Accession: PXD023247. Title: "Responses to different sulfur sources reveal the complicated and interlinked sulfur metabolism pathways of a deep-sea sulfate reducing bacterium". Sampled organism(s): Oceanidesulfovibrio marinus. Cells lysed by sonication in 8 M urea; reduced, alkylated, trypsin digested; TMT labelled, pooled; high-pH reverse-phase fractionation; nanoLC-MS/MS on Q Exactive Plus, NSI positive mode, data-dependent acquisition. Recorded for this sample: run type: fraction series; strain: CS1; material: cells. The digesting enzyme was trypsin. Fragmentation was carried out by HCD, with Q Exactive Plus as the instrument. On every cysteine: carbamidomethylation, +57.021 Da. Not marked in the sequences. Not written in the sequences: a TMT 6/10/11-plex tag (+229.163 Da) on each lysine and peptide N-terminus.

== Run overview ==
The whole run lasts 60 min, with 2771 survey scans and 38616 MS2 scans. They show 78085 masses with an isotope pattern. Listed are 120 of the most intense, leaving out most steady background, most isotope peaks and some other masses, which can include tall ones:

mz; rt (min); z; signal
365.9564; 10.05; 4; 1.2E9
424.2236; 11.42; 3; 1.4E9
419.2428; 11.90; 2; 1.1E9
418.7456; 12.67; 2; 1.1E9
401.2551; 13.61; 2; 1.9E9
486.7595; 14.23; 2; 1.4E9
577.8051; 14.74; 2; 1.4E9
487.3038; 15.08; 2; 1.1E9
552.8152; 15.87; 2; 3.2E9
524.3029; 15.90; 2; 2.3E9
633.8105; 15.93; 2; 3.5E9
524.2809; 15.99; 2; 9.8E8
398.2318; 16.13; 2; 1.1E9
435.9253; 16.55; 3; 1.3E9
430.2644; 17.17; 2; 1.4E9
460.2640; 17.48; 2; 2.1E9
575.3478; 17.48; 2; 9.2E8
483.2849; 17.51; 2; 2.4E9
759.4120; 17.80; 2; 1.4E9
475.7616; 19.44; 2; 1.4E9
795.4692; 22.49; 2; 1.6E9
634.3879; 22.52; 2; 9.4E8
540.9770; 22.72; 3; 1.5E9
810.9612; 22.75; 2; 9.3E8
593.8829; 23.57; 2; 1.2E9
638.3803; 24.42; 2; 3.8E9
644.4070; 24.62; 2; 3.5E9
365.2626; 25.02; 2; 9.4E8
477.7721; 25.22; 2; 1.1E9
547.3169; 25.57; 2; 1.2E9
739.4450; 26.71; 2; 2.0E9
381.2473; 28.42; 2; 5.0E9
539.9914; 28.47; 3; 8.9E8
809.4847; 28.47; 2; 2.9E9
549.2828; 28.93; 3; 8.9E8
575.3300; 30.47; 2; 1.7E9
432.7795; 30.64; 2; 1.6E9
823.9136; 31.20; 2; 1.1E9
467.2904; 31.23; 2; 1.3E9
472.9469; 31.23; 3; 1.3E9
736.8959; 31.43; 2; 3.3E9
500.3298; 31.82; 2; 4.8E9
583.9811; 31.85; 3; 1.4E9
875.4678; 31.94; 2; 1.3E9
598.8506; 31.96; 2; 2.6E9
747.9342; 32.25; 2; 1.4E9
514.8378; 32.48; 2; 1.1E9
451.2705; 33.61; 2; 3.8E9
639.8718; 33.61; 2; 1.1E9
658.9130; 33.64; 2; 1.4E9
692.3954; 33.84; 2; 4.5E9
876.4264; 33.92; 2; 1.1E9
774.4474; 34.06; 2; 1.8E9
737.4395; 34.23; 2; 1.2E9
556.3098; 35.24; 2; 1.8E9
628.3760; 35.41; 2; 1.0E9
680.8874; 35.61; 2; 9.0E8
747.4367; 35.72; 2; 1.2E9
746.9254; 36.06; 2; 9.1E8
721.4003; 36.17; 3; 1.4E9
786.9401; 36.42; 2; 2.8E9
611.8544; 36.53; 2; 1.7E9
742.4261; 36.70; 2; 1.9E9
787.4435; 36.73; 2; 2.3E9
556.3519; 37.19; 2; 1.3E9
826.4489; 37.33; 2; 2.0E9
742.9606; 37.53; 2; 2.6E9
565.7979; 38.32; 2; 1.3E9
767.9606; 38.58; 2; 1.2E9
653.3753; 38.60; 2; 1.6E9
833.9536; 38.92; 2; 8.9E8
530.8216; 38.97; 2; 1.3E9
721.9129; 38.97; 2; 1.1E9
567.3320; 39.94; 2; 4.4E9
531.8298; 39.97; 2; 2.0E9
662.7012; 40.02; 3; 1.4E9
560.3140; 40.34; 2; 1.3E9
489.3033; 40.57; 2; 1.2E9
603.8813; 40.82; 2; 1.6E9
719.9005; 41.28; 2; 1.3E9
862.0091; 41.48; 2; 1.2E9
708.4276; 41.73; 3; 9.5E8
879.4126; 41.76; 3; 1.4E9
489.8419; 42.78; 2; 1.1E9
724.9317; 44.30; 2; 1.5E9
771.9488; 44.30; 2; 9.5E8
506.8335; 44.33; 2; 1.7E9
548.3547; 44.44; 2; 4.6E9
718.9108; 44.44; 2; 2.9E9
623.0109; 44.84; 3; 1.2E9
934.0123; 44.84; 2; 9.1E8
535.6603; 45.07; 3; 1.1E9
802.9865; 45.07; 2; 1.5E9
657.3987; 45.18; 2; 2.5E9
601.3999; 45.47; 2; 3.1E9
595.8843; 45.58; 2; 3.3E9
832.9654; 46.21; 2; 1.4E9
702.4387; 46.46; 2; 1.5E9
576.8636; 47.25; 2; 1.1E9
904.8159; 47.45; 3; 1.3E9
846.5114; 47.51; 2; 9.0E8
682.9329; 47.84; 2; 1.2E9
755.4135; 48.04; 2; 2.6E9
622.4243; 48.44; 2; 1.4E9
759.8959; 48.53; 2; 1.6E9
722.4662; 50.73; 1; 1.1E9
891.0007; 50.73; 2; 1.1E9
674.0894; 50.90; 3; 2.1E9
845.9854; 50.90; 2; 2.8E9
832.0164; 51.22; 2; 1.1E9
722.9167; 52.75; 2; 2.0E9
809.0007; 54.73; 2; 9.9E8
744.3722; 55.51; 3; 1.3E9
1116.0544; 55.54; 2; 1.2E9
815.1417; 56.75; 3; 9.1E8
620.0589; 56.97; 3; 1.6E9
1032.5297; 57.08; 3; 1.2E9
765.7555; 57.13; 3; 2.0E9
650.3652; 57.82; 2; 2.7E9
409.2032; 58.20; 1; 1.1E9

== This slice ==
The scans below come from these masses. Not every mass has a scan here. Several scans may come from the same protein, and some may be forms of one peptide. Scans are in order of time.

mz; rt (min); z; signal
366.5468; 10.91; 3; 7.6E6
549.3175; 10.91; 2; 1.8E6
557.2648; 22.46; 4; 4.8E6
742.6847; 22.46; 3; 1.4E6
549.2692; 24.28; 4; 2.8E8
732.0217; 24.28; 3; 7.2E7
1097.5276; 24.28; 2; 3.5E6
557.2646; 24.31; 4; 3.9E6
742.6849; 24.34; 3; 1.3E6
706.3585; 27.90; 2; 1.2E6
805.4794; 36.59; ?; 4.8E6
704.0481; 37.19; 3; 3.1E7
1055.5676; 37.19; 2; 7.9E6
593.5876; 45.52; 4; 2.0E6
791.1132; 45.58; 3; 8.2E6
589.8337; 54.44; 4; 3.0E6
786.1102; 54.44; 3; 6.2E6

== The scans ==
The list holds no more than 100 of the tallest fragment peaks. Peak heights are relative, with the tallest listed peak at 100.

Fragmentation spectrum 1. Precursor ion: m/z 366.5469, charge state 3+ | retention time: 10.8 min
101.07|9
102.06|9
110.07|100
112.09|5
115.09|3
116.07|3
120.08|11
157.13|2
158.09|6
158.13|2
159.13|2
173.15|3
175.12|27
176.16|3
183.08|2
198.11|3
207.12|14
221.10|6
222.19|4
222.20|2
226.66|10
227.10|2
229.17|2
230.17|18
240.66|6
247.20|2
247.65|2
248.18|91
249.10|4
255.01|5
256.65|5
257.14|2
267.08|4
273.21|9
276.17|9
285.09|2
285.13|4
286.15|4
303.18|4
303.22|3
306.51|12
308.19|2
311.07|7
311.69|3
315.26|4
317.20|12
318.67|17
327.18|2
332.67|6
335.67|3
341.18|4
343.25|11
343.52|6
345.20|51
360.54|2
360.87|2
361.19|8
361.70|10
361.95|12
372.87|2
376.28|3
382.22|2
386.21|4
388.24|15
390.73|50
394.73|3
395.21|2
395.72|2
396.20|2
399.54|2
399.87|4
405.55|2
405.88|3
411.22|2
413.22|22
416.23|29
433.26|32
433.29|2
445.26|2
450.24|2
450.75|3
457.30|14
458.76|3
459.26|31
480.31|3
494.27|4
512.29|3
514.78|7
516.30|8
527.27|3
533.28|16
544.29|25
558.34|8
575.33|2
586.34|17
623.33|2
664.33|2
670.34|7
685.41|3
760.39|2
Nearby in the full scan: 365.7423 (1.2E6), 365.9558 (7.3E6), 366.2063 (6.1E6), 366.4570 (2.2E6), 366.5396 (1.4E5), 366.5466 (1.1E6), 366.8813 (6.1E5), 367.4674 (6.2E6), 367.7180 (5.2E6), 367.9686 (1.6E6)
Putative IDs:
#1 INEVHTR [secure, 99%]
Source protein: ATP-dependent Clp protease adapter protein ClpS (clpS, A0A6P1ZII0)
Explained peaks: 175.12 is y1; 276.17 is y2; 413.22 is y3; 207.12 is y3^2+; 512.29 is y4; 256.65 is y4^2+; 343.25 is b1; 457.30 is b2; 586.34 is b3; 685.41 is b4; 158.09 is y1-NH3; 395.21 is y3-H2O; 396.20 is y3-NH3; 198.11 is y3-H2O^2+; 247.65 is y4-H2O^2+; 623.33 is y5-H2O; 315.26 is a1; 558.34 is a3; 360.54 is precursor-H2O^3+; 360.87 is precursor-NH3^3+; 102.06 is imm. E; 110.07 is imm. H; 112.09 is imm. R-NH3; 230.17 is intact tag

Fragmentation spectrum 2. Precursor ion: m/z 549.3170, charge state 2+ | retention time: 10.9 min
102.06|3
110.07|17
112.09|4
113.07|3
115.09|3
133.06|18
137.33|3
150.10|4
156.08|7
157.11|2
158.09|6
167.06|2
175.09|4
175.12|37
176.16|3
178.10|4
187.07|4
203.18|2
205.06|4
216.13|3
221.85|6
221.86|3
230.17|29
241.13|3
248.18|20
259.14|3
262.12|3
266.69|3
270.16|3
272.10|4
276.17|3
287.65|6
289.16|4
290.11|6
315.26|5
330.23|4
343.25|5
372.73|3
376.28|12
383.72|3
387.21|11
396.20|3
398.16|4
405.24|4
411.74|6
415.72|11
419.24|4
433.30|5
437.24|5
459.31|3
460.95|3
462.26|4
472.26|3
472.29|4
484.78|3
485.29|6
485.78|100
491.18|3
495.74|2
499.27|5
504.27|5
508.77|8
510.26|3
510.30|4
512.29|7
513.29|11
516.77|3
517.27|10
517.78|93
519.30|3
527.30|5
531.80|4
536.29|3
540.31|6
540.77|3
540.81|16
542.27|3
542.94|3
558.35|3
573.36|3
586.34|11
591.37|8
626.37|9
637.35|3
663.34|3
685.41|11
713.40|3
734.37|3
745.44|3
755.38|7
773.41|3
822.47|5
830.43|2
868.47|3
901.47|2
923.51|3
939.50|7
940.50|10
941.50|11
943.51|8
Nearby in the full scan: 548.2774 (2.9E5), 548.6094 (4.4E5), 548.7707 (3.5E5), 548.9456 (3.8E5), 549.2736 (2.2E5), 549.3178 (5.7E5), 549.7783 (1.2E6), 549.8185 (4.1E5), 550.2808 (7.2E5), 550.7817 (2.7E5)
The same neutral mass as scan 1, at another charge and at about the same time. Recurring here: that scan's b1, b3, b4, y1, y2 and y4.
Putative IDs:
#1 INEVHTR [probable, 95%]
Source protein: ATP-dependent Clp protease adapter protein ClpS (clpS, A0A6P1ZII0)
Explained peaks: 175.12 is y1; 276.17 is y2; 512.29 is y4; 755.38 is y6; 343.25 is b1; 586.34 is b3; 685.41 is b4; 822.47 is b5; 411.74 is b5^2+; 923.51 is b6; 462.26 is b6^2+; 157.11 is y1-H2O; 158.09 is y1-NH3; 259.14 is y2-NH3; 396.20 is y3-NH3; 315.26 is a1; 558.35 is a3; 540.31 is precursor-H2O^2+; 540.81 is precursor-NH3^2+; 102.06 is imm. E; 110.07 is imm. H; 112.09 is imm. R-NH3; 230.17 is intact tag

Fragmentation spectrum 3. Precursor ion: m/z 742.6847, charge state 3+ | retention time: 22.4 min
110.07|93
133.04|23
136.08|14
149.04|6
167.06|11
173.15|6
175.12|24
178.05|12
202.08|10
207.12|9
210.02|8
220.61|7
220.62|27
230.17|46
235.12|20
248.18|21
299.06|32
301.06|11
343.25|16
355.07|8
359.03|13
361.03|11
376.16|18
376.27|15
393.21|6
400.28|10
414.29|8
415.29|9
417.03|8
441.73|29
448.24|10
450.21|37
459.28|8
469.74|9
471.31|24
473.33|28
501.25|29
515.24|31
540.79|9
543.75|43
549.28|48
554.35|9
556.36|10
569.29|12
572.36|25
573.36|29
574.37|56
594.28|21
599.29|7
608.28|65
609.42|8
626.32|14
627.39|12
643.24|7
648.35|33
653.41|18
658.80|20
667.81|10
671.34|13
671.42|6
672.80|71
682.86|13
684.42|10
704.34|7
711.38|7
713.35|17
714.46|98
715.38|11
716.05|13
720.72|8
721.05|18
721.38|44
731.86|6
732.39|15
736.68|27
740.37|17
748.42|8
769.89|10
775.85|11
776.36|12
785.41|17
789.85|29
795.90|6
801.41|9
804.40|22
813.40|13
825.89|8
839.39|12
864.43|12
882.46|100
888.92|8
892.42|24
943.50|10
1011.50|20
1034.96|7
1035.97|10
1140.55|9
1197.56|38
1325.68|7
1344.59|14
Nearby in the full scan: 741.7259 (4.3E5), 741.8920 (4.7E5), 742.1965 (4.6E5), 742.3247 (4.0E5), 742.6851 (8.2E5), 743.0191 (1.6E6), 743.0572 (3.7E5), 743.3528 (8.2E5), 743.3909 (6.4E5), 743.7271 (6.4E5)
Putative IDs:
#1 GLATCCHGEEPHVVGW(+31.99)R [probable, 90%]
Source protein: Electron transfer flavoprotein subunit alpha (E8L03_08895, A0ABX6NFP0)
Explained peaks: 175.12 is y1; 450.21 is y3; 549.28 is y4; 648.35 is y5; 785.41 is y6; 393.21 is y6^2+; 882.46 is y7; 441.73 is y7^2+; 1011.50 is y8; 1140.55 is y9; 1197.56 is y10; 599.29 is y10^2+; 667.81 is y11^2+; 400.28 is b2; 471.31 is b3; 572.36 is b4; 732.39 is b5; 892.42 is b6; 515.24 is b7^2+; 543.75 is b8^2+; 608.28 is b9^2+; 1344.59 is b10; 672.80 is b10^2+; 789.85 is b12^2+; 839.39 is b13^2+; 888.92 is b14^2+; 376.16 is y2-NH3; 554.35 is b4-H2O; 864.43 is a6; 736.68 is precursor-H2O^3+; 207.12 is internal-PH-CO; 235.12 is internal-PH; 110.07 is imm. H; 133.04 is imm. C(cam); 230.17 is intact tag

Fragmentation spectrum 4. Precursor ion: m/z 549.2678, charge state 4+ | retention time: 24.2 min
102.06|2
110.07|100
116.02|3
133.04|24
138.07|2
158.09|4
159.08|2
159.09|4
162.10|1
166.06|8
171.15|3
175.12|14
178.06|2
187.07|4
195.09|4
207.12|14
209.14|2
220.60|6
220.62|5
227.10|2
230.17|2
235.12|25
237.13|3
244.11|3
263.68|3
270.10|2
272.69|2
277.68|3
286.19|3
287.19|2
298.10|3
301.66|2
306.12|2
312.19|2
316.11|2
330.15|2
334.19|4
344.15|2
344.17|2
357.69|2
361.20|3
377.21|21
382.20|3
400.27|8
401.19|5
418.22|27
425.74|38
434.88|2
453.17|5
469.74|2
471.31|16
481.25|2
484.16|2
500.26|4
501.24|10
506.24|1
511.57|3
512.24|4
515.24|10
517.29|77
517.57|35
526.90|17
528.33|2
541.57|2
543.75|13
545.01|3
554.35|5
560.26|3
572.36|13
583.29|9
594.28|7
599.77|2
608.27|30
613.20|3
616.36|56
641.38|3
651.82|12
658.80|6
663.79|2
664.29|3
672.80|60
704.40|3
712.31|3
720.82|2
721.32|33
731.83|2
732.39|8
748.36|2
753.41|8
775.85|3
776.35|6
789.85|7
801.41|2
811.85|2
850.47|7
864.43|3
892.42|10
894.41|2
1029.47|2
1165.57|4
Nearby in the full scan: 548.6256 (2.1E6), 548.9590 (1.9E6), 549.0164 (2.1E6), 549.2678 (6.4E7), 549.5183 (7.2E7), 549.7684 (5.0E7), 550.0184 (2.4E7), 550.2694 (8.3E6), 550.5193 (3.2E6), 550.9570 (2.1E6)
Compared with scan 3, the neutral mass is about 31.99 Da lighter. Shared peaks include that scan's b5, b6, b7^2+, b8^2+, b9^2+, b10^2+, b12^2+ and y1. Moved by the same mass, divided by the ion's charge: that scan's y3 to 418.22, y4 to 517.29, y5 to 616.36, y6 to 753.41, y6^2+ to 377.21.
Putative IDs:
#1 GLATCCHGEEPHVVGWR [secure, 99%]
Source protein: Electron transfer flavoprotein subunit alpha (E8L03_08895, A0ABX6NFP0)
Explained peaks: 175.12 is y1; 361.20 is y2; 418.22 is y3; 517.29 is y4; 616.36 is y5; 753.41 is y6; 377.21 is y6^2+; 850.47 is y7; 425.74 is y7^2+; 1165.57 is y10; 583.29 is y10^2+; 651.82 is y11^2+; 434.88 is y11^3+; 731.83 is y12^2+; 811.85 is y13^2+; 541.57 is y13^3+; 287.19 is b1; 400.27 is b2; 471.31 is b3; 572.36 is b4; 732.39 is b5; 892.42 is b6; 1029.47 is b7; 515.24 is b7^2+; 543.75 is b8^2+; 608.27 is b9^2+; 672.80 is b10^2+; 721.32 is b11^2+; 789.85 is b12^2+; 526.90 is b12^3+; 158.09 is y1-NH3; 344.17 is y2-NH3; 401.19 is y3-NH3; 500.26 is y4-NH3; 481.25 is y8-H2O^2+; 554.35 is b4-H2O; 506.24 is b7-H2O^2+; 663.79 is b10-H2O^2+; 712.31 is b11-H2O^2+; 704.40 is a5; 864.43 is a6; 545.01 is precursor-NH3^4+; 159.08 is internal-GE-CO; 187.07 is internal-GE; 195.09 is internal-HG; 207.12 is internal-PH-CO; 209.14 is internal-HV-CO; 227.10 is internal-EP; 235.12 is internal-PH; 237.13 is internal-HV; 244.11 is internal-GW; 270.10 is internal-CH-CO; 298.10 is internal-CH; 316.11 is internal-GEE; 334.19 is internal-PHV; 453.17 is internal-HGEE; 484.16 is internal-CHGE; 102.06 is imm. E; 110.07 is imm. H; 133.04 is imm. C(cam); 159.09 is imm. W; 230.17 is intact tag; 664.29 is b10-H2O^2+ isotope

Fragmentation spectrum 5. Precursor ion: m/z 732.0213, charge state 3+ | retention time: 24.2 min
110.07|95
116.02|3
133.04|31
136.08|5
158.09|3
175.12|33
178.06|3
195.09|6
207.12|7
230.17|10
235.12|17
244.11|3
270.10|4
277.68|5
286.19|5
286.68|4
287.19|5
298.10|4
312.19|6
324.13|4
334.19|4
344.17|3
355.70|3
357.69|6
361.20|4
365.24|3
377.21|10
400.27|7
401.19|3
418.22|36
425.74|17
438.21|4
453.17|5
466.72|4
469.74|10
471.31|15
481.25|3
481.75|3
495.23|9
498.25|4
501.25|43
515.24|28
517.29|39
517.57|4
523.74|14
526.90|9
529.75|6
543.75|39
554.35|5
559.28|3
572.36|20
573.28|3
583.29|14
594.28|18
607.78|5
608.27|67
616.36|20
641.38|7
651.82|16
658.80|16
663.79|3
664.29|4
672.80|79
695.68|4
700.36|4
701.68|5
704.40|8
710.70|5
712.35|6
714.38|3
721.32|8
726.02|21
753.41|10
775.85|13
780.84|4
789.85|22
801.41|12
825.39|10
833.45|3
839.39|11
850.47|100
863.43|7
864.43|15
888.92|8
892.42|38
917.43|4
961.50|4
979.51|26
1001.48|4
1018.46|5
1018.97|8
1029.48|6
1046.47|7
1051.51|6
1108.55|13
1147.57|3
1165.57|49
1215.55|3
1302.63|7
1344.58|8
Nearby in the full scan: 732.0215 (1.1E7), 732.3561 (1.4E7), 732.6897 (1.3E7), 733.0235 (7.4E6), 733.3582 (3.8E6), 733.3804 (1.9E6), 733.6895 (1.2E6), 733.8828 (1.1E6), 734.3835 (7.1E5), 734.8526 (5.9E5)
The same neutral mass as scan 4, at another charge and at about the same time. Shared peaks include scan 4's y5, y6, y6^2+, y7, y7^2+, y10, y10^2+ and y11^2+.
Putative IDs:
#1 GLATCCHGEEPHVVGWR [secure, 99%]
Source protein: Electron transfer flavoprotein subunit alpha (E8L03_08895, A0ABX6NFP0)
Explained peaks: 175.12 is y1; 361.20 is y2; 418.22 is y3; 517.29 is y4; 616.36 is y5; 753.41 is y6; 377.21 is y6^2+; 850.47 is y7; 425.74 is y7^2+; 979.51 is y8; 1108.55 is y9; 1165.57 is y10; 583.29 is y10^2+; 1302.63 is y11; 651.82 is y11^2+; 287.19 is b1; 400.27 is b2; 471.31 is b3; 572.36 is b4; 892.42 is b6; 1029.48 is b7; 515.24 is b7^2+; 543.75 is b8^2+; 1215.55 is b9; 608.27 is b9^2+; 1344.58 is b10; 672.80 is b10^2+; 721.32 is b11^2+; 789.85 is b12^2+; 839.39 is b13^2+; 888.92 is b14^2+; 917.43 is b15^2+; 158.09 is y1-NH3; 344.17 is y2-NH3; 401.19 is y3-NH3; 833.45 is y7-NH3; 961.50 is y8-H2O; 481.25 is y8-H2O^2+; 1147.57 is y10-H2O; 554.35 is b4-H2O; 714.38 is b5-H2O; 663.79 is b10-H2O^2+; 780.84 is b12-H2O^2+; 864.43 is a6; 1001.48 is a7; 726.02 is precursor-H2O^3+; 195.09 is internal-HG; 207.12 is internal-PH-CO; 235.12 is internal-PH; 244.11 is internal-GW; 270.10 is internal-CH-CO; 298.10 is internal-CH; 324.13 is internal-HGE; 334.19 is internal-PHV; 453.17 is internal-HGEE; 110.07 is imm. H; 133.04 is imm. C(cam); 230.17 is intact tag; 481.75 is y8-H2O^2+ isotope; 664.29 is b10-H2O^2+ isotope

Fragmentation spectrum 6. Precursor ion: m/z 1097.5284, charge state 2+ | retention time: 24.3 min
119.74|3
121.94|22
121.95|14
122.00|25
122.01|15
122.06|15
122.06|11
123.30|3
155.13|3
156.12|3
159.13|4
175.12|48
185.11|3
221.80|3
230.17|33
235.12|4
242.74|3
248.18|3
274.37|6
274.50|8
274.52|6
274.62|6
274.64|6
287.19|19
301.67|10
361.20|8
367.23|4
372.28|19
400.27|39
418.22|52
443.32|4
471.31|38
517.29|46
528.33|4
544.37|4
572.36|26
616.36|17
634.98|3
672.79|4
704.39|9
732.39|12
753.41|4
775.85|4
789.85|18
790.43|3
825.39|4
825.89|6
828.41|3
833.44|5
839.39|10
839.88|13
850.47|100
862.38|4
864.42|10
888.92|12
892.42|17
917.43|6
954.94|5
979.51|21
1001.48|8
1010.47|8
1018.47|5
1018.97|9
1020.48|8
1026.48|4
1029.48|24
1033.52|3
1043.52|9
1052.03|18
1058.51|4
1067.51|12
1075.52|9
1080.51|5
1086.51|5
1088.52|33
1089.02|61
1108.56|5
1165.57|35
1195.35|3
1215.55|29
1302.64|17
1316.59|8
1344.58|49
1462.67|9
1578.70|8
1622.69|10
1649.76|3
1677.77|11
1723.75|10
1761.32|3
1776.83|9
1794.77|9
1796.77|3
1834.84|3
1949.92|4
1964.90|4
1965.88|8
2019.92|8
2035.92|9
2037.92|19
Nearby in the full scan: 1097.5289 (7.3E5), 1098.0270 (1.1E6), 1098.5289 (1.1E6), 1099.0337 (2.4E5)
Same neutral mass as scan 4, in a different charge state and at about the same time. Shared peaks include that scan's y1, y2, y3, y4, y5, y6, y7 and y10.
Putative IDs:
#1 GLATCCHGEEPHVVGWR [secure, 99%]
Source protein: Electron transfer flavoprotein subunit alpha (E8L03_08895, A0ABX6NFP0)
Explained peaks: 175.12 is y1; 361.20 is y2; 418.22 is y3; 517.29 is y4; 616.36 is y5; 753.41 is y6; 850.47 is y7; 979.51 is y8; 1108.56 is y9; 1165.57 is y10; 1302.64 is y11; 1462.67 is y12; 1622.69 is y13; 1723.75 is y14; 1794.77 is y15; 287.19 is b1; 400.27 is b2; 471.31 is b3; 572.36 is b4; 732.39 is b5; 892.42 is b6; 1029.48 is b7; 1086.51 is b8; 1215.55 is b9; 1344.58 is b10; 672.79 is b10^2+; 1578.70 is b12; 789.85 is b12^2+; 1677.77 is b13; 839.39 is b13^2+; 1776.83 is b14; 888.92 is b14^2+; 917.43 is b15^2+; 2019.92 is b16; 1010.47 is b16^2+; 833.44 is y7-NH3; 372.28 is a2; 443.32 is a3; 704.39 is a5; 864.42 is a6; 1001.48 is a7; 1058.51 is a8; 1316.59 is a10; 1649.76 is a13; 1088.52 is precursor-H2O^2+; 1089.02 is precursor-NH3^2+; 235.12 is internal-PH; 230.17 is intact tag; 839.88 is b13^2+ isotope

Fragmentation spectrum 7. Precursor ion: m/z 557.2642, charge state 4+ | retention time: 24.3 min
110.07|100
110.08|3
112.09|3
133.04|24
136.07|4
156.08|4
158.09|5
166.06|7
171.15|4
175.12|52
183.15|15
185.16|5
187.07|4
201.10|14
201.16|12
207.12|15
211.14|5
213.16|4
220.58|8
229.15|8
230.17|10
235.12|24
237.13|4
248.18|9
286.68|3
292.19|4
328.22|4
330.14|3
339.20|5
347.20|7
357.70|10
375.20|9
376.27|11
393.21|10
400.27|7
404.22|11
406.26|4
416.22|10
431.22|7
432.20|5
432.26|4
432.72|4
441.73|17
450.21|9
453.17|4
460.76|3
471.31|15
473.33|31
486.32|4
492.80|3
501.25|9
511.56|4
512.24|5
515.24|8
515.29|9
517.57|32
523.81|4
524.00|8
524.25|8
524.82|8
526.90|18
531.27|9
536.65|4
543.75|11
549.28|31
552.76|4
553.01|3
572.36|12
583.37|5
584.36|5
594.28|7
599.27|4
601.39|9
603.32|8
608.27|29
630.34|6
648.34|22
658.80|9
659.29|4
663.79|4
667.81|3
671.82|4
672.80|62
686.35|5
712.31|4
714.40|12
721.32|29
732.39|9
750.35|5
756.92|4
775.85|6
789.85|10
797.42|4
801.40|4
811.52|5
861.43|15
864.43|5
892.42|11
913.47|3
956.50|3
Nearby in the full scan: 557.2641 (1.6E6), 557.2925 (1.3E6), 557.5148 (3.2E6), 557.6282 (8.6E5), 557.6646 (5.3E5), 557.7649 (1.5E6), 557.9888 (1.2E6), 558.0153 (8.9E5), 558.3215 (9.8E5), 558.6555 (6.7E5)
Same neutral mass as scan 3, in a different charge state, but 2 min later. The peaks in common include scan 3's b12^2+, y1, y3, y4, y5, y6^2+, y7^2+ and y11^2+.
Putative IDs:
#1 GLATCCHGEEPHVVGW(+31.99)R [probable, 90%]
Source protein: Electron transfer flavoprotein subunit alpha (E8L03_08895, A0ABX6NFP0)
Explained peaks: 175.12 is y1; 450.21 is y3; 549.28 is y4; 648.34 is y5; 393.21 is y6^2+; 441.73 is y7^2+; 667.81 is y11^2+; 400.27 is b2; 471.31 is b3; 572.36 is b4; 732.39 is b5; 892.42 is b6; 515.24 is b7^2+; 543.75 is b8^2+; 608.27 is b9^2+; 672.80 is b10^2+; 721.32 is b11^2+; 789.85 is b12^2+; 526.90 is b12^3+; 158.09 is y1-NH3; 432.20 is y3-H2O; 531.27 is y4-H2O; 599.27 is b9-H2O^2+; 663.79 is b10-H2O^2+; 712.31 is b11-H2O^2+; 552.76 is precursor-H2O^4+; 553.01 is precursor-NH3^4+; 187.07 is internal-GE; 207.12 is internal-PH-CO; 235.12 is internal-PH; 237.13 is internal-HV; 453.17 is internal-HGEE; 110.07 is imm. H; 112.09 is imm. R-NH3; 133.04 is imm. C(cam); 230.17 is intact tag

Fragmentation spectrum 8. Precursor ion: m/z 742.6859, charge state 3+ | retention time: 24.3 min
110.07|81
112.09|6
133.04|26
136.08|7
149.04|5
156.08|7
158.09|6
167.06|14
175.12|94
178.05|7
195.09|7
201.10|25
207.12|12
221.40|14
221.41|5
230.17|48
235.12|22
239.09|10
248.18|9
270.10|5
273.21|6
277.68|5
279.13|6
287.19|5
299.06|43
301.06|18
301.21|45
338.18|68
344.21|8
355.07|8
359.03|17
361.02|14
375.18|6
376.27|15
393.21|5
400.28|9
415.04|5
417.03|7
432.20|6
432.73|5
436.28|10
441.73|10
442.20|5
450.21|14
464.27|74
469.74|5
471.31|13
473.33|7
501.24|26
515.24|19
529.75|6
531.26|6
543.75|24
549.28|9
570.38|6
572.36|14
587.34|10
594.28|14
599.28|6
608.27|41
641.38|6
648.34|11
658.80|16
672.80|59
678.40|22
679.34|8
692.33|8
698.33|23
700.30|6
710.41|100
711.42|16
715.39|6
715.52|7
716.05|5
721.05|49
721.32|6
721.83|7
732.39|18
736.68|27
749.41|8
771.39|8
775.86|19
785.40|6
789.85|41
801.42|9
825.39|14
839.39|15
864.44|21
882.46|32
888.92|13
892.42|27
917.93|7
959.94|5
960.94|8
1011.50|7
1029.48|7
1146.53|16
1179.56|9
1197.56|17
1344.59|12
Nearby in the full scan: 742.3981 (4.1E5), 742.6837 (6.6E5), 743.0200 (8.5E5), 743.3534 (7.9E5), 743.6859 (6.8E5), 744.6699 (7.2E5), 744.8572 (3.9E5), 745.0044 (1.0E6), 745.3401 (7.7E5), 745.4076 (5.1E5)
Same precursor as scan 3, but 2 min later. Recurring here: scan 3's y5, y6, y6^2+, y7, y7^2+, y8, y10 and y10^2+.
Putative IDs:
#1 GLATCCHGEEPHVVGW(+31.99)R [probable, 90%]
Source protein: Electron transfer flavoprotein subunit alpha (E8L03_08895, A0ABX6NFP0)
Explained peaks: 175.12 is y1; 450.21 is y3; 549.28 is y4; 648.34 is y5; 785.40 is y6; 393.21 is y6^2+; 882.46 is y7; 441.73 is y7^2+; 1011.50 is y8; 1197.56 is y10; 599.28 is y10^2+; 287.19 is b1; 400.28 is b2; 471.31 is b3; 572.36 is b4; 732.39 is b5; 892.42 is b6; 1029.48 is b7; 515.24 is b7^2+; 543.75 is b8^2+; 608.27 is b9^2+; 1344.59 is b10; 672.80 is b10^2+; 721.32 is b11^2+; 789.85 is b12^2+; 839.39 is b13^2+; 888.92 is b14^2+; 158.09 is y1-NH3; 375.18 is y2-H2O; 432.20 is y3-H2O; 531.26 is y4-H2O; 1179.56 is y10-H2O; 736.68 is precursor-H2O^3+; 110.07 is imm. H; 112.09 is imm. R-NH3; 133.04 is imm. C(cam); 230.17 is intact tag; 721.83 is b11^2+ isotope

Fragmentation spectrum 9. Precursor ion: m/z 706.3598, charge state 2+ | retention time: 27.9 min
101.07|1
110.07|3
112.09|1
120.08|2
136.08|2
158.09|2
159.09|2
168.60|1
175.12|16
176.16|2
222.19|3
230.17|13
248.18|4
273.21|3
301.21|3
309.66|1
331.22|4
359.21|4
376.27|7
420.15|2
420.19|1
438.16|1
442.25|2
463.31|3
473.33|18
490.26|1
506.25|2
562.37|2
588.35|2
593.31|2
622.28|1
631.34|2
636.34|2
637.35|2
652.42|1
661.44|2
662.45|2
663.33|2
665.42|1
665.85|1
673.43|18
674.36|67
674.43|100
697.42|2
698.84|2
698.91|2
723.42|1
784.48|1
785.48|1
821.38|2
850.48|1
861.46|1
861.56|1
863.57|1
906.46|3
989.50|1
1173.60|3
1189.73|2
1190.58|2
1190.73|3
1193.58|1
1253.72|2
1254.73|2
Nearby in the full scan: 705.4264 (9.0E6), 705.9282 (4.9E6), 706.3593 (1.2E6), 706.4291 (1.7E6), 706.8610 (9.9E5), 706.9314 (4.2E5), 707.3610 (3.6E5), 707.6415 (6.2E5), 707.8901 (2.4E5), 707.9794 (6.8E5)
Putative IDs:
#1 EM(+15.99)PALSTFDR [outside chance, 30%]
#2 anything else [favoured, 70%]
Source protein: Cytochrome C assembly protein (DQK91_06635, A0A6P1ZJS7), if the peptide is right
Explained peaks: 175.12 is y1; 906.46 is y8; 359.21 is b1; 506.25 is b2; 158.09 is y1-NH3; 420.19 is y3-NH3; 989.50 is y9-CH4SO; 442.25 is b2-CH4SO; 723.42 is b5-CH4SO; 1173.60 is b9-CH4SO; 331.22 is a1; 674.36 is precursor-CH4SO^2+; 112.09 is imm. R-NH3; 120.08 is imm. F; 230.17 is intact tag

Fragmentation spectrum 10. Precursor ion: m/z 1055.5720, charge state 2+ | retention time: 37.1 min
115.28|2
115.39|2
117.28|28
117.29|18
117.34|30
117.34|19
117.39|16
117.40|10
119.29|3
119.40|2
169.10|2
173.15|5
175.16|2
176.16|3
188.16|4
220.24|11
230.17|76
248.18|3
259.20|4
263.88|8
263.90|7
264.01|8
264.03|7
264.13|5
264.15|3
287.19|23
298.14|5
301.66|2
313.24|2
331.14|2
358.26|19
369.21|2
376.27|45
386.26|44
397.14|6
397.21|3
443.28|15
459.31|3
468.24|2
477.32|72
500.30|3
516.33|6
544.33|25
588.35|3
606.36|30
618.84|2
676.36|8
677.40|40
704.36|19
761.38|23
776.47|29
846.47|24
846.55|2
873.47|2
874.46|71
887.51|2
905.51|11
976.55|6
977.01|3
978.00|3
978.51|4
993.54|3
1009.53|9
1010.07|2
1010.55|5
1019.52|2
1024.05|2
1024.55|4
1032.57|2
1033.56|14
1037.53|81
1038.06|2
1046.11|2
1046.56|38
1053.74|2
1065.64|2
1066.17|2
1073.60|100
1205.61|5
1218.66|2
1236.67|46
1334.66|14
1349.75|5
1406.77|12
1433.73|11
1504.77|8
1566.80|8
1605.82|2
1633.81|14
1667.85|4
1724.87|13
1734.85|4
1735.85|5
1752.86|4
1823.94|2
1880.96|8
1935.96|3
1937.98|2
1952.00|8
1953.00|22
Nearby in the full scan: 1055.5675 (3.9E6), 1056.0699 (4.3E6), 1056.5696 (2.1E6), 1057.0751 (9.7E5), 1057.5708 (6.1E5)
Putative IDs:
#1 GVGTCGIYPAEVAETK [secure, 99%]
Source protein: ATP-dependent Clp protease adapter protein ClpS (clpS, A0A6P1ZII0)
Explained peaks: 376.27 is y1; 477.32 is y2; 606.36 is y3; 677.40 is y4; 776.47 is y5; 905.51 is y6; 976.55 is y7; 1073.60 is y8; 1236.67 is y9; 618.84 is y9^2+; 1349.75 is y10; 1406.77 is y11; 1566.80 is y12; 1667.85 is y13; 1724.87 is y14; 1823.94 is y15; 287.19 is b1; 386.26 is b2; 443.28 is b3; 544.33 is b4; 704.36 is b5; 761.38 is b6; 874.46 is b7; 1037.53 is b8; 1205.61 is b10; 1334.66 is b11; 1433.73 is b12; 1504.77 is b13; 1633.81 is b14; 1734.85 is b15; 459.31 is y2-H2O; 588.35 is y3-H2O; 887.51 is y6-H2O; 1218.66 is y9-H2O; 1019.52 is b8-H2O; 259.20 is a1; 358.26 is a2; 516.33 is a4; 676.36 is a5; 846.47 is a7; 1009.53 is a8; 1605.82 is a14; 1046.56 is precursor-H2O^2+; 169.10 is internal-PA; 298.14 is internal-PAE; 331.14 is internal-CGI; 397.21 is internal-PAEV; 468.24 is internal-PAEVA; 230.17 is intact tag; 1735.85 is b15 isotope

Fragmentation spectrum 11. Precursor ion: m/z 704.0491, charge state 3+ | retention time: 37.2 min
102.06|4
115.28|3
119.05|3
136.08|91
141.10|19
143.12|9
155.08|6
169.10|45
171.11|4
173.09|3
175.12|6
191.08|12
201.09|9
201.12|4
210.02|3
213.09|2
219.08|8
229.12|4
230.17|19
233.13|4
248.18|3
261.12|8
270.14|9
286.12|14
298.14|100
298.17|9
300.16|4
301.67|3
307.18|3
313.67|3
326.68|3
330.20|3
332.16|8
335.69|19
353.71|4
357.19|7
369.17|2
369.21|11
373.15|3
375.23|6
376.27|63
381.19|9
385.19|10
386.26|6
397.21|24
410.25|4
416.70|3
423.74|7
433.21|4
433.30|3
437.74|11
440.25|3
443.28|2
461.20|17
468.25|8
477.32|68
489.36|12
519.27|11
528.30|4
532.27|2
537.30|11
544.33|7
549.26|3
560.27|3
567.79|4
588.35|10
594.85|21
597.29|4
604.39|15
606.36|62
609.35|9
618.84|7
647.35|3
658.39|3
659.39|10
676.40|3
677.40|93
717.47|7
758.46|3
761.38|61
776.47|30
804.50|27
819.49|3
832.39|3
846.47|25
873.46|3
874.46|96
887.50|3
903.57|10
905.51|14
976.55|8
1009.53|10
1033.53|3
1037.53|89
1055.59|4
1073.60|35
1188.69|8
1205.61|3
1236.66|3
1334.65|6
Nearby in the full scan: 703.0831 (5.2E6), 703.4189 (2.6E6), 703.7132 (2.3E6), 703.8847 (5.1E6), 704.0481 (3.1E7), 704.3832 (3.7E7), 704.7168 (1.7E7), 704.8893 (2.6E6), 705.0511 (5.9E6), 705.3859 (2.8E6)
Same neutral mass as scan 10, at another charge and at about the same time. Recurring here: that scan's y3, y4, y5, y6, y7, y8, y9 and y9^2+.
Putative IDs:
#1 GVGTCGIYPAEVAETK [secure, 99%]
Source protein: ATP-dependent Clp protease adapter protein ClpS (clpS, A0A6P1ZII0)
Explained peaks: 376.27 is y1; 477.32 is y2; 606.36 is y3; 677.40 is y4; 776.47 is y5; 905.51 is y6; 976.55 is y7; 1073.60 is y8; 537.30 is y8^2+; 1236.66 is y9; 618.84 is y9^2+; 386.26 is b2; 443.28 is b3; 544.33 is b4; 761.38 is b6; 874.46 is b7; 1037.53 is b8; 1205.61 is b10; 1334.65 is b11; 588.35 is y3-H2O; 659.39 is y4-H2O; 330.20 is y4-H2O^2+; 758.46 is y5-H2O; 887.50 is y6-H2O; 1055.59 is y8-H2O; 528.30 is y8-H2O^2+; 846.47 is a7; 1009.53 is a8; 141.10 is internal-PA-CO; 143.12 is internal-GI-CO; 169.10 is internal-PA; 171.11 is internal-GI; 173.09 is internal-AE-CO; 201.09 is internal-AE; 201.12 is internal-EV-CO; 229.12 is internal-EV; 233.13 is internal-YP-CO; 261.12 is internal-YP; 298.14 is internal-PAE; 300.16 is internal-AEV; 332.16 is internal-YPA; 397.21 is internal-PAEV; 461.20 is internal-YPAE; 468.25 is internal-PAEVA; 597.29 is internal-PAEVAE; 102.06 is imm. E; 136.08 is imm. Y; 230.17 is intact tag

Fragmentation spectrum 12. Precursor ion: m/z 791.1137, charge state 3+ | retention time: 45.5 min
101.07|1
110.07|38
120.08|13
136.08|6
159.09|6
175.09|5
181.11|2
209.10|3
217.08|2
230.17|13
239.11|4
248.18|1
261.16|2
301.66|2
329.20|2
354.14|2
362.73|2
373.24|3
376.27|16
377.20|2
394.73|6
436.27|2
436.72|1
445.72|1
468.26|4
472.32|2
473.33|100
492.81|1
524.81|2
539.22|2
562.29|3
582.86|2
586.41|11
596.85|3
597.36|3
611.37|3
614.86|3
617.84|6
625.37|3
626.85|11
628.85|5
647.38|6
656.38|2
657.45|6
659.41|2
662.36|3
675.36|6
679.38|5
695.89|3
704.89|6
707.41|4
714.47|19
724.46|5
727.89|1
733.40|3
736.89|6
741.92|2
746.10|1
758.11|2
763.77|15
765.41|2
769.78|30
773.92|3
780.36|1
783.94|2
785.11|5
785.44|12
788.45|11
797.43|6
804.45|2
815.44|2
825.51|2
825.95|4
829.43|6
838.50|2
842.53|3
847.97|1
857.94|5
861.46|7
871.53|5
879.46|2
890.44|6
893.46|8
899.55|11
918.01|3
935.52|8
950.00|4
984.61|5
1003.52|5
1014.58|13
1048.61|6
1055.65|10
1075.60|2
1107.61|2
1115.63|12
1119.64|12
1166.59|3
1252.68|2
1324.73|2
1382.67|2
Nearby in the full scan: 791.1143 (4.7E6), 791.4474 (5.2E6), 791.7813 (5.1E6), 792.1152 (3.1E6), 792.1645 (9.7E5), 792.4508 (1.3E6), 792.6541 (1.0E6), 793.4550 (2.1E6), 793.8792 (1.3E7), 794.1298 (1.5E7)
Putative IDs:
#1 M(+15.99)NAILFLAHTDGQGALPK [secure, 99%]
Source protein: Electron transfer flavoprotein subunit alpha (E8L03_08895, A0ABX6NFP0)
Explained peaks: 376.27 is y1; 473.33 is y2; 586.41 is y3; 657.45 is y4; 714.47 is y5; 842.53 is y6; 899.55 is y7; 1014.58 is y8; 1115.63 is y9; 1252.68 is y10; 626.85 is y10^2+; 662.36 is y11^2+; 377.20 is b1; 562.29 is b3; 788.45 is b5; 935.52 is b6; 1048.61 is b7; 1119.64 is b8; 628.85 is b9^2+; 679.38 is b10^2+; 736.89 is b11^2+; 765.41 is b12^2+; 829.43 is b13^2+; 857.94 is b14^2+; 893.46 is b15^2+; 950.00 is b16^2+; 825.51 is y6-NH3; 617.84 is y10-H2O^2+; 611.37 is b4-CH4SO; 724.46 is b5-CH4SO; 871.53 is b6-CH4SO; 984.61 is b7-CH4SO; 1055.65 is b8-CH4SO; 727.89 is b11-H2O^2+; 769.78 is precursor-CH4SO^3+; 785.11 is precursor-H2O^3+; 785.44 is precursor-NH3^3+; 181.11 is internal-AH-CO; 209.10 is internal-AH; 217.08 is internal-TD; 239.11 is internal-HT; 261.16 is internal-LF; 354.14 is internal-HTD; 101.07 is imm. Q; 110.07 is imm. H; 120.08 is imm. F; 230.17 is intact tag

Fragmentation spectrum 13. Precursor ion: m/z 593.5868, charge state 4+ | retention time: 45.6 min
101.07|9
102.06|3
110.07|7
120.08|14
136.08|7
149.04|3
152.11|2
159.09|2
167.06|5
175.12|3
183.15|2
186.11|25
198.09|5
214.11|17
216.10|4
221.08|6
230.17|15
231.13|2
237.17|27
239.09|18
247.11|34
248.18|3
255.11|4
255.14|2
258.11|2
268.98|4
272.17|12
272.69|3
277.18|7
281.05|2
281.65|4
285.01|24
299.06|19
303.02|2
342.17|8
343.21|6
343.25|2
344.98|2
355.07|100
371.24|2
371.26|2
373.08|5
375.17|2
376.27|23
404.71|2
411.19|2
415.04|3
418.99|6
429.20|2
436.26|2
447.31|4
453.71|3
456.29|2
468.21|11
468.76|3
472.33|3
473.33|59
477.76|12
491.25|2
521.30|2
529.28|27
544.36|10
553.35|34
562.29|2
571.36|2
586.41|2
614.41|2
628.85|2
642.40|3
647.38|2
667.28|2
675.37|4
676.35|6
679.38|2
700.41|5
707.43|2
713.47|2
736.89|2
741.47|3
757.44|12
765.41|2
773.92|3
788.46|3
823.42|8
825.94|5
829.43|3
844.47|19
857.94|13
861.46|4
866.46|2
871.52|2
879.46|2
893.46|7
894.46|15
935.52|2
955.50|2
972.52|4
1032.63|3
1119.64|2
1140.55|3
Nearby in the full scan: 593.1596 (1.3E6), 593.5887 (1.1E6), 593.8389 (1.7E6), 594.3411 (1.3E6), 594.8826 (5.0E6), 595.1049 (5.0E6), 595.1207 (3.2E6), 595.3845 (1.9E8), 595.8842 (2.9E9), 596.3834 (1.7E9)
The same neutral mass as scan 12, at another charge and at about the same time. Shared peaks include scan 12's b11^2+, b12^2+, b13^2+, b14^2+, b15^2+, y1, y2 and y3.
Putative IDs:
#1 M(+15.99)NAILFLAHTDGQGALPK [secure, 99%]
Source protein: Electron transfer flavoprotein subunit alpha (E8L03_08895, A0ABX6NFP0)
Explained peaks: 376.27 is y1; 473.33 is y2; 237.17 is y2^2+; 586.41 is y3; 491.25 is b2; 562.29 is b3; 675.37 is b4; 788.46 is b5; 935.52 is b6; 1119.64 is b8; 628.85 is b9^2+; 679.38 is b10^2+; 736.89 is b11^2+; 765.41 is b12^2+; 829.43 is b13^2+; 857.94 is b14^2+; 893.46 is b15^2+; 871.52 is b6-CH4SO; 101.07 is imm. Q; 110.07 is imm. H; 120.08 is imm. F; 230.17 is intact tag

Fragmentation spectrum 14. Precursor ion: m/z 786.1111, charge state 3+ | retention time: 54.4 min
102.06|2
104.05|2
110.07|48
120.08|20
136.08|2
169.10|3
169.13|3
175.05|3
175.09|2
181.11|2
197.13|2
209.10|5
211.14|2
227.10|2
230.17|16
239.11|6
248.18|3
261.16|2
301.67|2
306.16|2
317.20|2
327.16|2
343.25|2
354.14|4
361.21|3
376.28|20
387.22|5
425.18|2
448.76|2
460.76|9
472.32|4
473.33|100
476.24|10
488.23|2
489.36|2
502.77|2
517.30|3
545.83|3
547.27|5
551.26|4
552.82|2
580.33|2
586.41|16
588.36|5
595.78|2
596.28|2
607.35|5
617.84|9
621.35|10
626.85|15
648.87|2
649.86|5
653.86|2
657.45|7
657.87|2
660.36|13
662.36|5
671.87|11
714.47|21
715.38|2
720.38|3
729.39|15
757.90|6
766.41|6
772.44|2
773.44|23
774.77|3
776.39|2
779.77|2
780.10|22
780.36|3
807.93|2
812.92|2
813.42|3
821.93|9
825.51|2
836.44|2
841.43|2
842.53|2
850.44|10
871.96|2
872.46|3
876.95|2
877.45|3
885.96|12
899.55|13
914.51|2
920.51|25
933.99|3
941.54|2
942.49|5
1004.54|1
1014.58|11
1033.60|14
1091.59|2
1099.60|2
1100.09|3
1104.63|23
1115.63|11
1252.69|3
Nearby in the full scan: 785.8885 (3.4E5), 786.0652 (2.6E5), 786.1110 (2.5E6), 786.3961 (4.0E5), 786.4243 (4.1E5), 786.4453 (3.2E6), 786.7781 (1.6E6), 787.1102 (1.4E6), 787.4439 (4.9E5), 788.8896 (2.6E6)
Compared with scan 13, this peptide measures about 15.01 Da lighter. Recurring here: that scan's y1, y2 and y3. Shifted by that mass: scan 13's b2 to 476.24, b3 to 547.27, b4 to 660.36, b5 to 773.44, b6 to 920.51.
Putative IDs:
#1 MN(+0.98)AILFLAHTDGQGALPK [secure, 99%]
Source protein: Electron transfer flavoprotein subunit alpha (E8L03_08895, A0ABX6NFP0)
Explained peaks: 376.28 is y1; 473.33 is y2; 586.41 is y3; 657.45 is y4; 714.47 is y5; 842.53 is y6; 899.55 is y7; 1014.58 is y8; 1115.63 is y9; 1252.69 is y10; 626.85 is y10^2+; 662.36 is y11^2+; 361.21 is b1; 476.24 is b2; 547.27 is b3; 660.36 is b4; 773.44 is b5; 920.51 is b6; 1033.60 is b7; 1104.63 is b8; 621.35 is b9^2+; 671.87 is b10^2+; 729.39 is b11^2+; 757.90 is b12^2+; 821.93 is b13^2+; 850.44 is b14^2+; 885.96 is b15^2+; 942.49 is b16^2+; 825.51 is y6-NH3; 617.84 is y10-H2O^2+; 653.86 is y11-NH3^2+; 720.38 is b11-H2O^2+; 812.92 is b13-H2O^2+; 841.43 is b14-H2O^2+; 876.95 is b15-H2O^2+; 780.10 is precursor-H2O^3+; 181.11 is internal-AH-CO; 209.10 is internal-AH; 211.14 is internal-LP; 239.11 is internal-HT; 261.16 is internal-LF; 354.14 is internal-HTD; 425.18 is internal-AHTD; 104.05 is imm. M; 110.07 is imm. H; 120.08 is imm. F; 230.17 is intact tag; 813.42 is b13-H2O^2+ isotope; 877.45 is b15-H2O^2+ isotope

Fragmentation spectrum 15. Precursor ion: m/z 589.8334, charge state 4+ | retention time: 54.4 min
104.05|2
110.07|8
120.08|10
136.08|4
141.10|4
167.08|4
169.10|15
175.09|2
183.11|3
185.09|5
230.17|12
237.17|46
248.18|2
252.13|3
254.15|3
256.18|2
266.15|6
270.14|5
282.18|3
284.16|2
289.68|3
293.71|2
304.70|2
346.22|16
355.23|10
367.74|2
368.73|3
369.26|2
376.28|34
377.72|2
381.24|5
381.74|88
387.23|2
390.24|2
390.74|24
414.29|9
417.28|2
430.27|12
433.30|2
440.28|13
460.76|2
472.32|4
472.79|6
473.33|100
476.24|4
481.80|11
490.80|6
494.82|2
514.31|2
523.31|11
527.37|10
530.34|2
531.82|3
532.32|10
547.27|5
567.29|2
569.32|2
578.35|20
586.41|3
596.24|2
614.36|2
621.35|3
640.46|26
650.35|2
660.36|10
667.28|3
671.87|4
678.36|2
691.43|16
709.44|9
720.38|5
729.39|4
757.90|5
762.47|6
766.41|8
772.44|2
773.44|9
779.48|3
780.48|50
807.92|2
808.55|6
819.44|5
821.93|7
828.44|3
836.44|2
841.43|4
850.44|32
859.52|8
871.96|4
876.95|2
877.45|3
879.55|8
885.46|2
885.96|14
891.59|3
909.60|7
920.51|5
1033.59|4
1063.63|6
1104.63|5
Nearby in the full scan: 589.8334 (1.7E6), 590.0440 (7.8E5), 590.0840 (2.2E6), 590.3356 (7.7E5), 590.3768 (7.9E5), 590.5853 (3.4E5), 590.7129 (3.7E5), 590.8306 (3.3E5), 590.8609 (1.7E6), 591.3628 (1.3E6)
The same neutral mass as scan 14, in a different charge state and at about the same time. Recurring here: that scan's b11^2+, b12^2+, b13^2+, b14^2+, b15^2+, y1, y2 and y3.
Putative IDs:
#1 MN(+0.98)AILFLAHTDGQGALPK [probable, 95%]
Source protein: Electron transfer flavoprotein subunit alpha (E8L03_08895, A0ABX6NFP0)
Explained peaks: 376.28 is y1; 473.33 is y2; 237.17 is y2^2+; 586.41 is y3; 293.71 is y3^2+; 476.24 is b2; 547.27 is b3; 660.36 is b4; 773.44 is b5; 920.51 is b6; 1033.59 is b7; 1104.63 is b8; 621.35 is b9^2+; 671.87 is b10^2+; 729.39 is b11^2+; 757.90 is b12^2+; 821.93 is b13^2+; 850.44 is b14^2+; 885.96 is b15^2+; 720.38 is b11-H2O^2+; 841.43 is b14-H2O^2+; 876.95 is b15-H2O^2+; 282.18 is internal-ALP; 104.05 is imm. M; 110.07 is imm. H; 120.08 is imm. F; 230.17 is intact tag; 877.45 is b15-H2O^2+ isotope

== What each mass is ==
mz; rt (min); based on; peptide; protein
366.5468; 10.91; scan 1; INEVHTR; clpS
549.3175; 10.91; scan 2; INEVHTR; clpS
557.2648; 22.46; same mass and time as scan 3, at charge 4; GLATCCHGEEPHVVGW(+31.99)R; Electron transfer flavoprotein subunit alpha (A0ABX6NFP0)
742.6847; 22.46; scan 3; GLATCCHGEEPHVVGW(+31.99)R; Electron transfer flavoprotein subunit alpha (A0ABX6NFP0)
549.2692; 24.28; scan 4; GLATCCHGEEPHVVGWR; Electron transfer flavoprotein subunit alpha (A0ABX6NFP0)
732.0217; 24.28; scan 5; GLATCCHGEEPHVVGWR; Electron transfer flavoprotein subunit alpha (A0ABX6NFP0)
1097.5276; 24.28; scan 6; GLATCCHGEEPHVVGWR; Electron transfer flavoprotein subunit alpha (A0ABX6NFP0)
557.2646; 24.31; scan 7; GLATCCHGEEPHVVGW(+31.99)R; Electron transfer flavoprotein subunit alpha (A0ABX6NFP0)
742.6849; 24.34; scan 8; GLATCCHGEEPHVVGW(+31.99)R; Electron transfer flavoprotein subunit alpha (A0ABX6NFP0)
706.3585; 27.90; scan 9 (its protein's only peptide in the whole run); EM(+15.99)PALSTFDR (only a guess); Cytochrome C assembly protein (A0A6P1ZJS7), if the peptide is right (rests on one peptide)
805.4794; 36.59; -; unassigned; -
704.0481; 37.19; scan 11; GVGTCGIYPAEVAETK; clpS
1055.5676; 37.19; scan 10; GVGTCGIYPAEVAETK; clpS
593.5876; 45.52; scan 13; M(+15.99)NAILFLAHTDGQGALPK; Electron transfer flavoprotein subunit alpha (A0ABX6NFP0)
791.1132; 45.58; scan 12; M(+15.99)NAILFLAHTDGQGALPK; Electron transfer flavoprotein subunit alpha (A0ABX6NFP0)
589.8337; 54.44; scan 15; MN(+0.98)AILFLAHTDGQGALPK; Electron transfer flavoprotein subunit alpha (A0ABX6NFP0)
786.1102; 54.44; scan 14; MN(+0.98)AILFLAHTDGQGALPK; Electron transfer flavoprotein subunit alpha (A0ABX6NFP0)

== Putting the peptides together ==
- Scans 1, 2, 10 and 11: 2 peptides of ATP-dependent Clp protease adapter protein ClpS (clpS, A0A6P1ZII0). These scans cover residues 67-89 of its 104 residues.
- Scans 3, 4, 5, 6, 7, 8, 12, 13, 14 and 15: 2 peptides of Electron transfer flavoprotein subunit alpha (E8L03_08895, A0ABX6NFP0). These scans cover residues 1-18 and 281-297 of its 339 residues.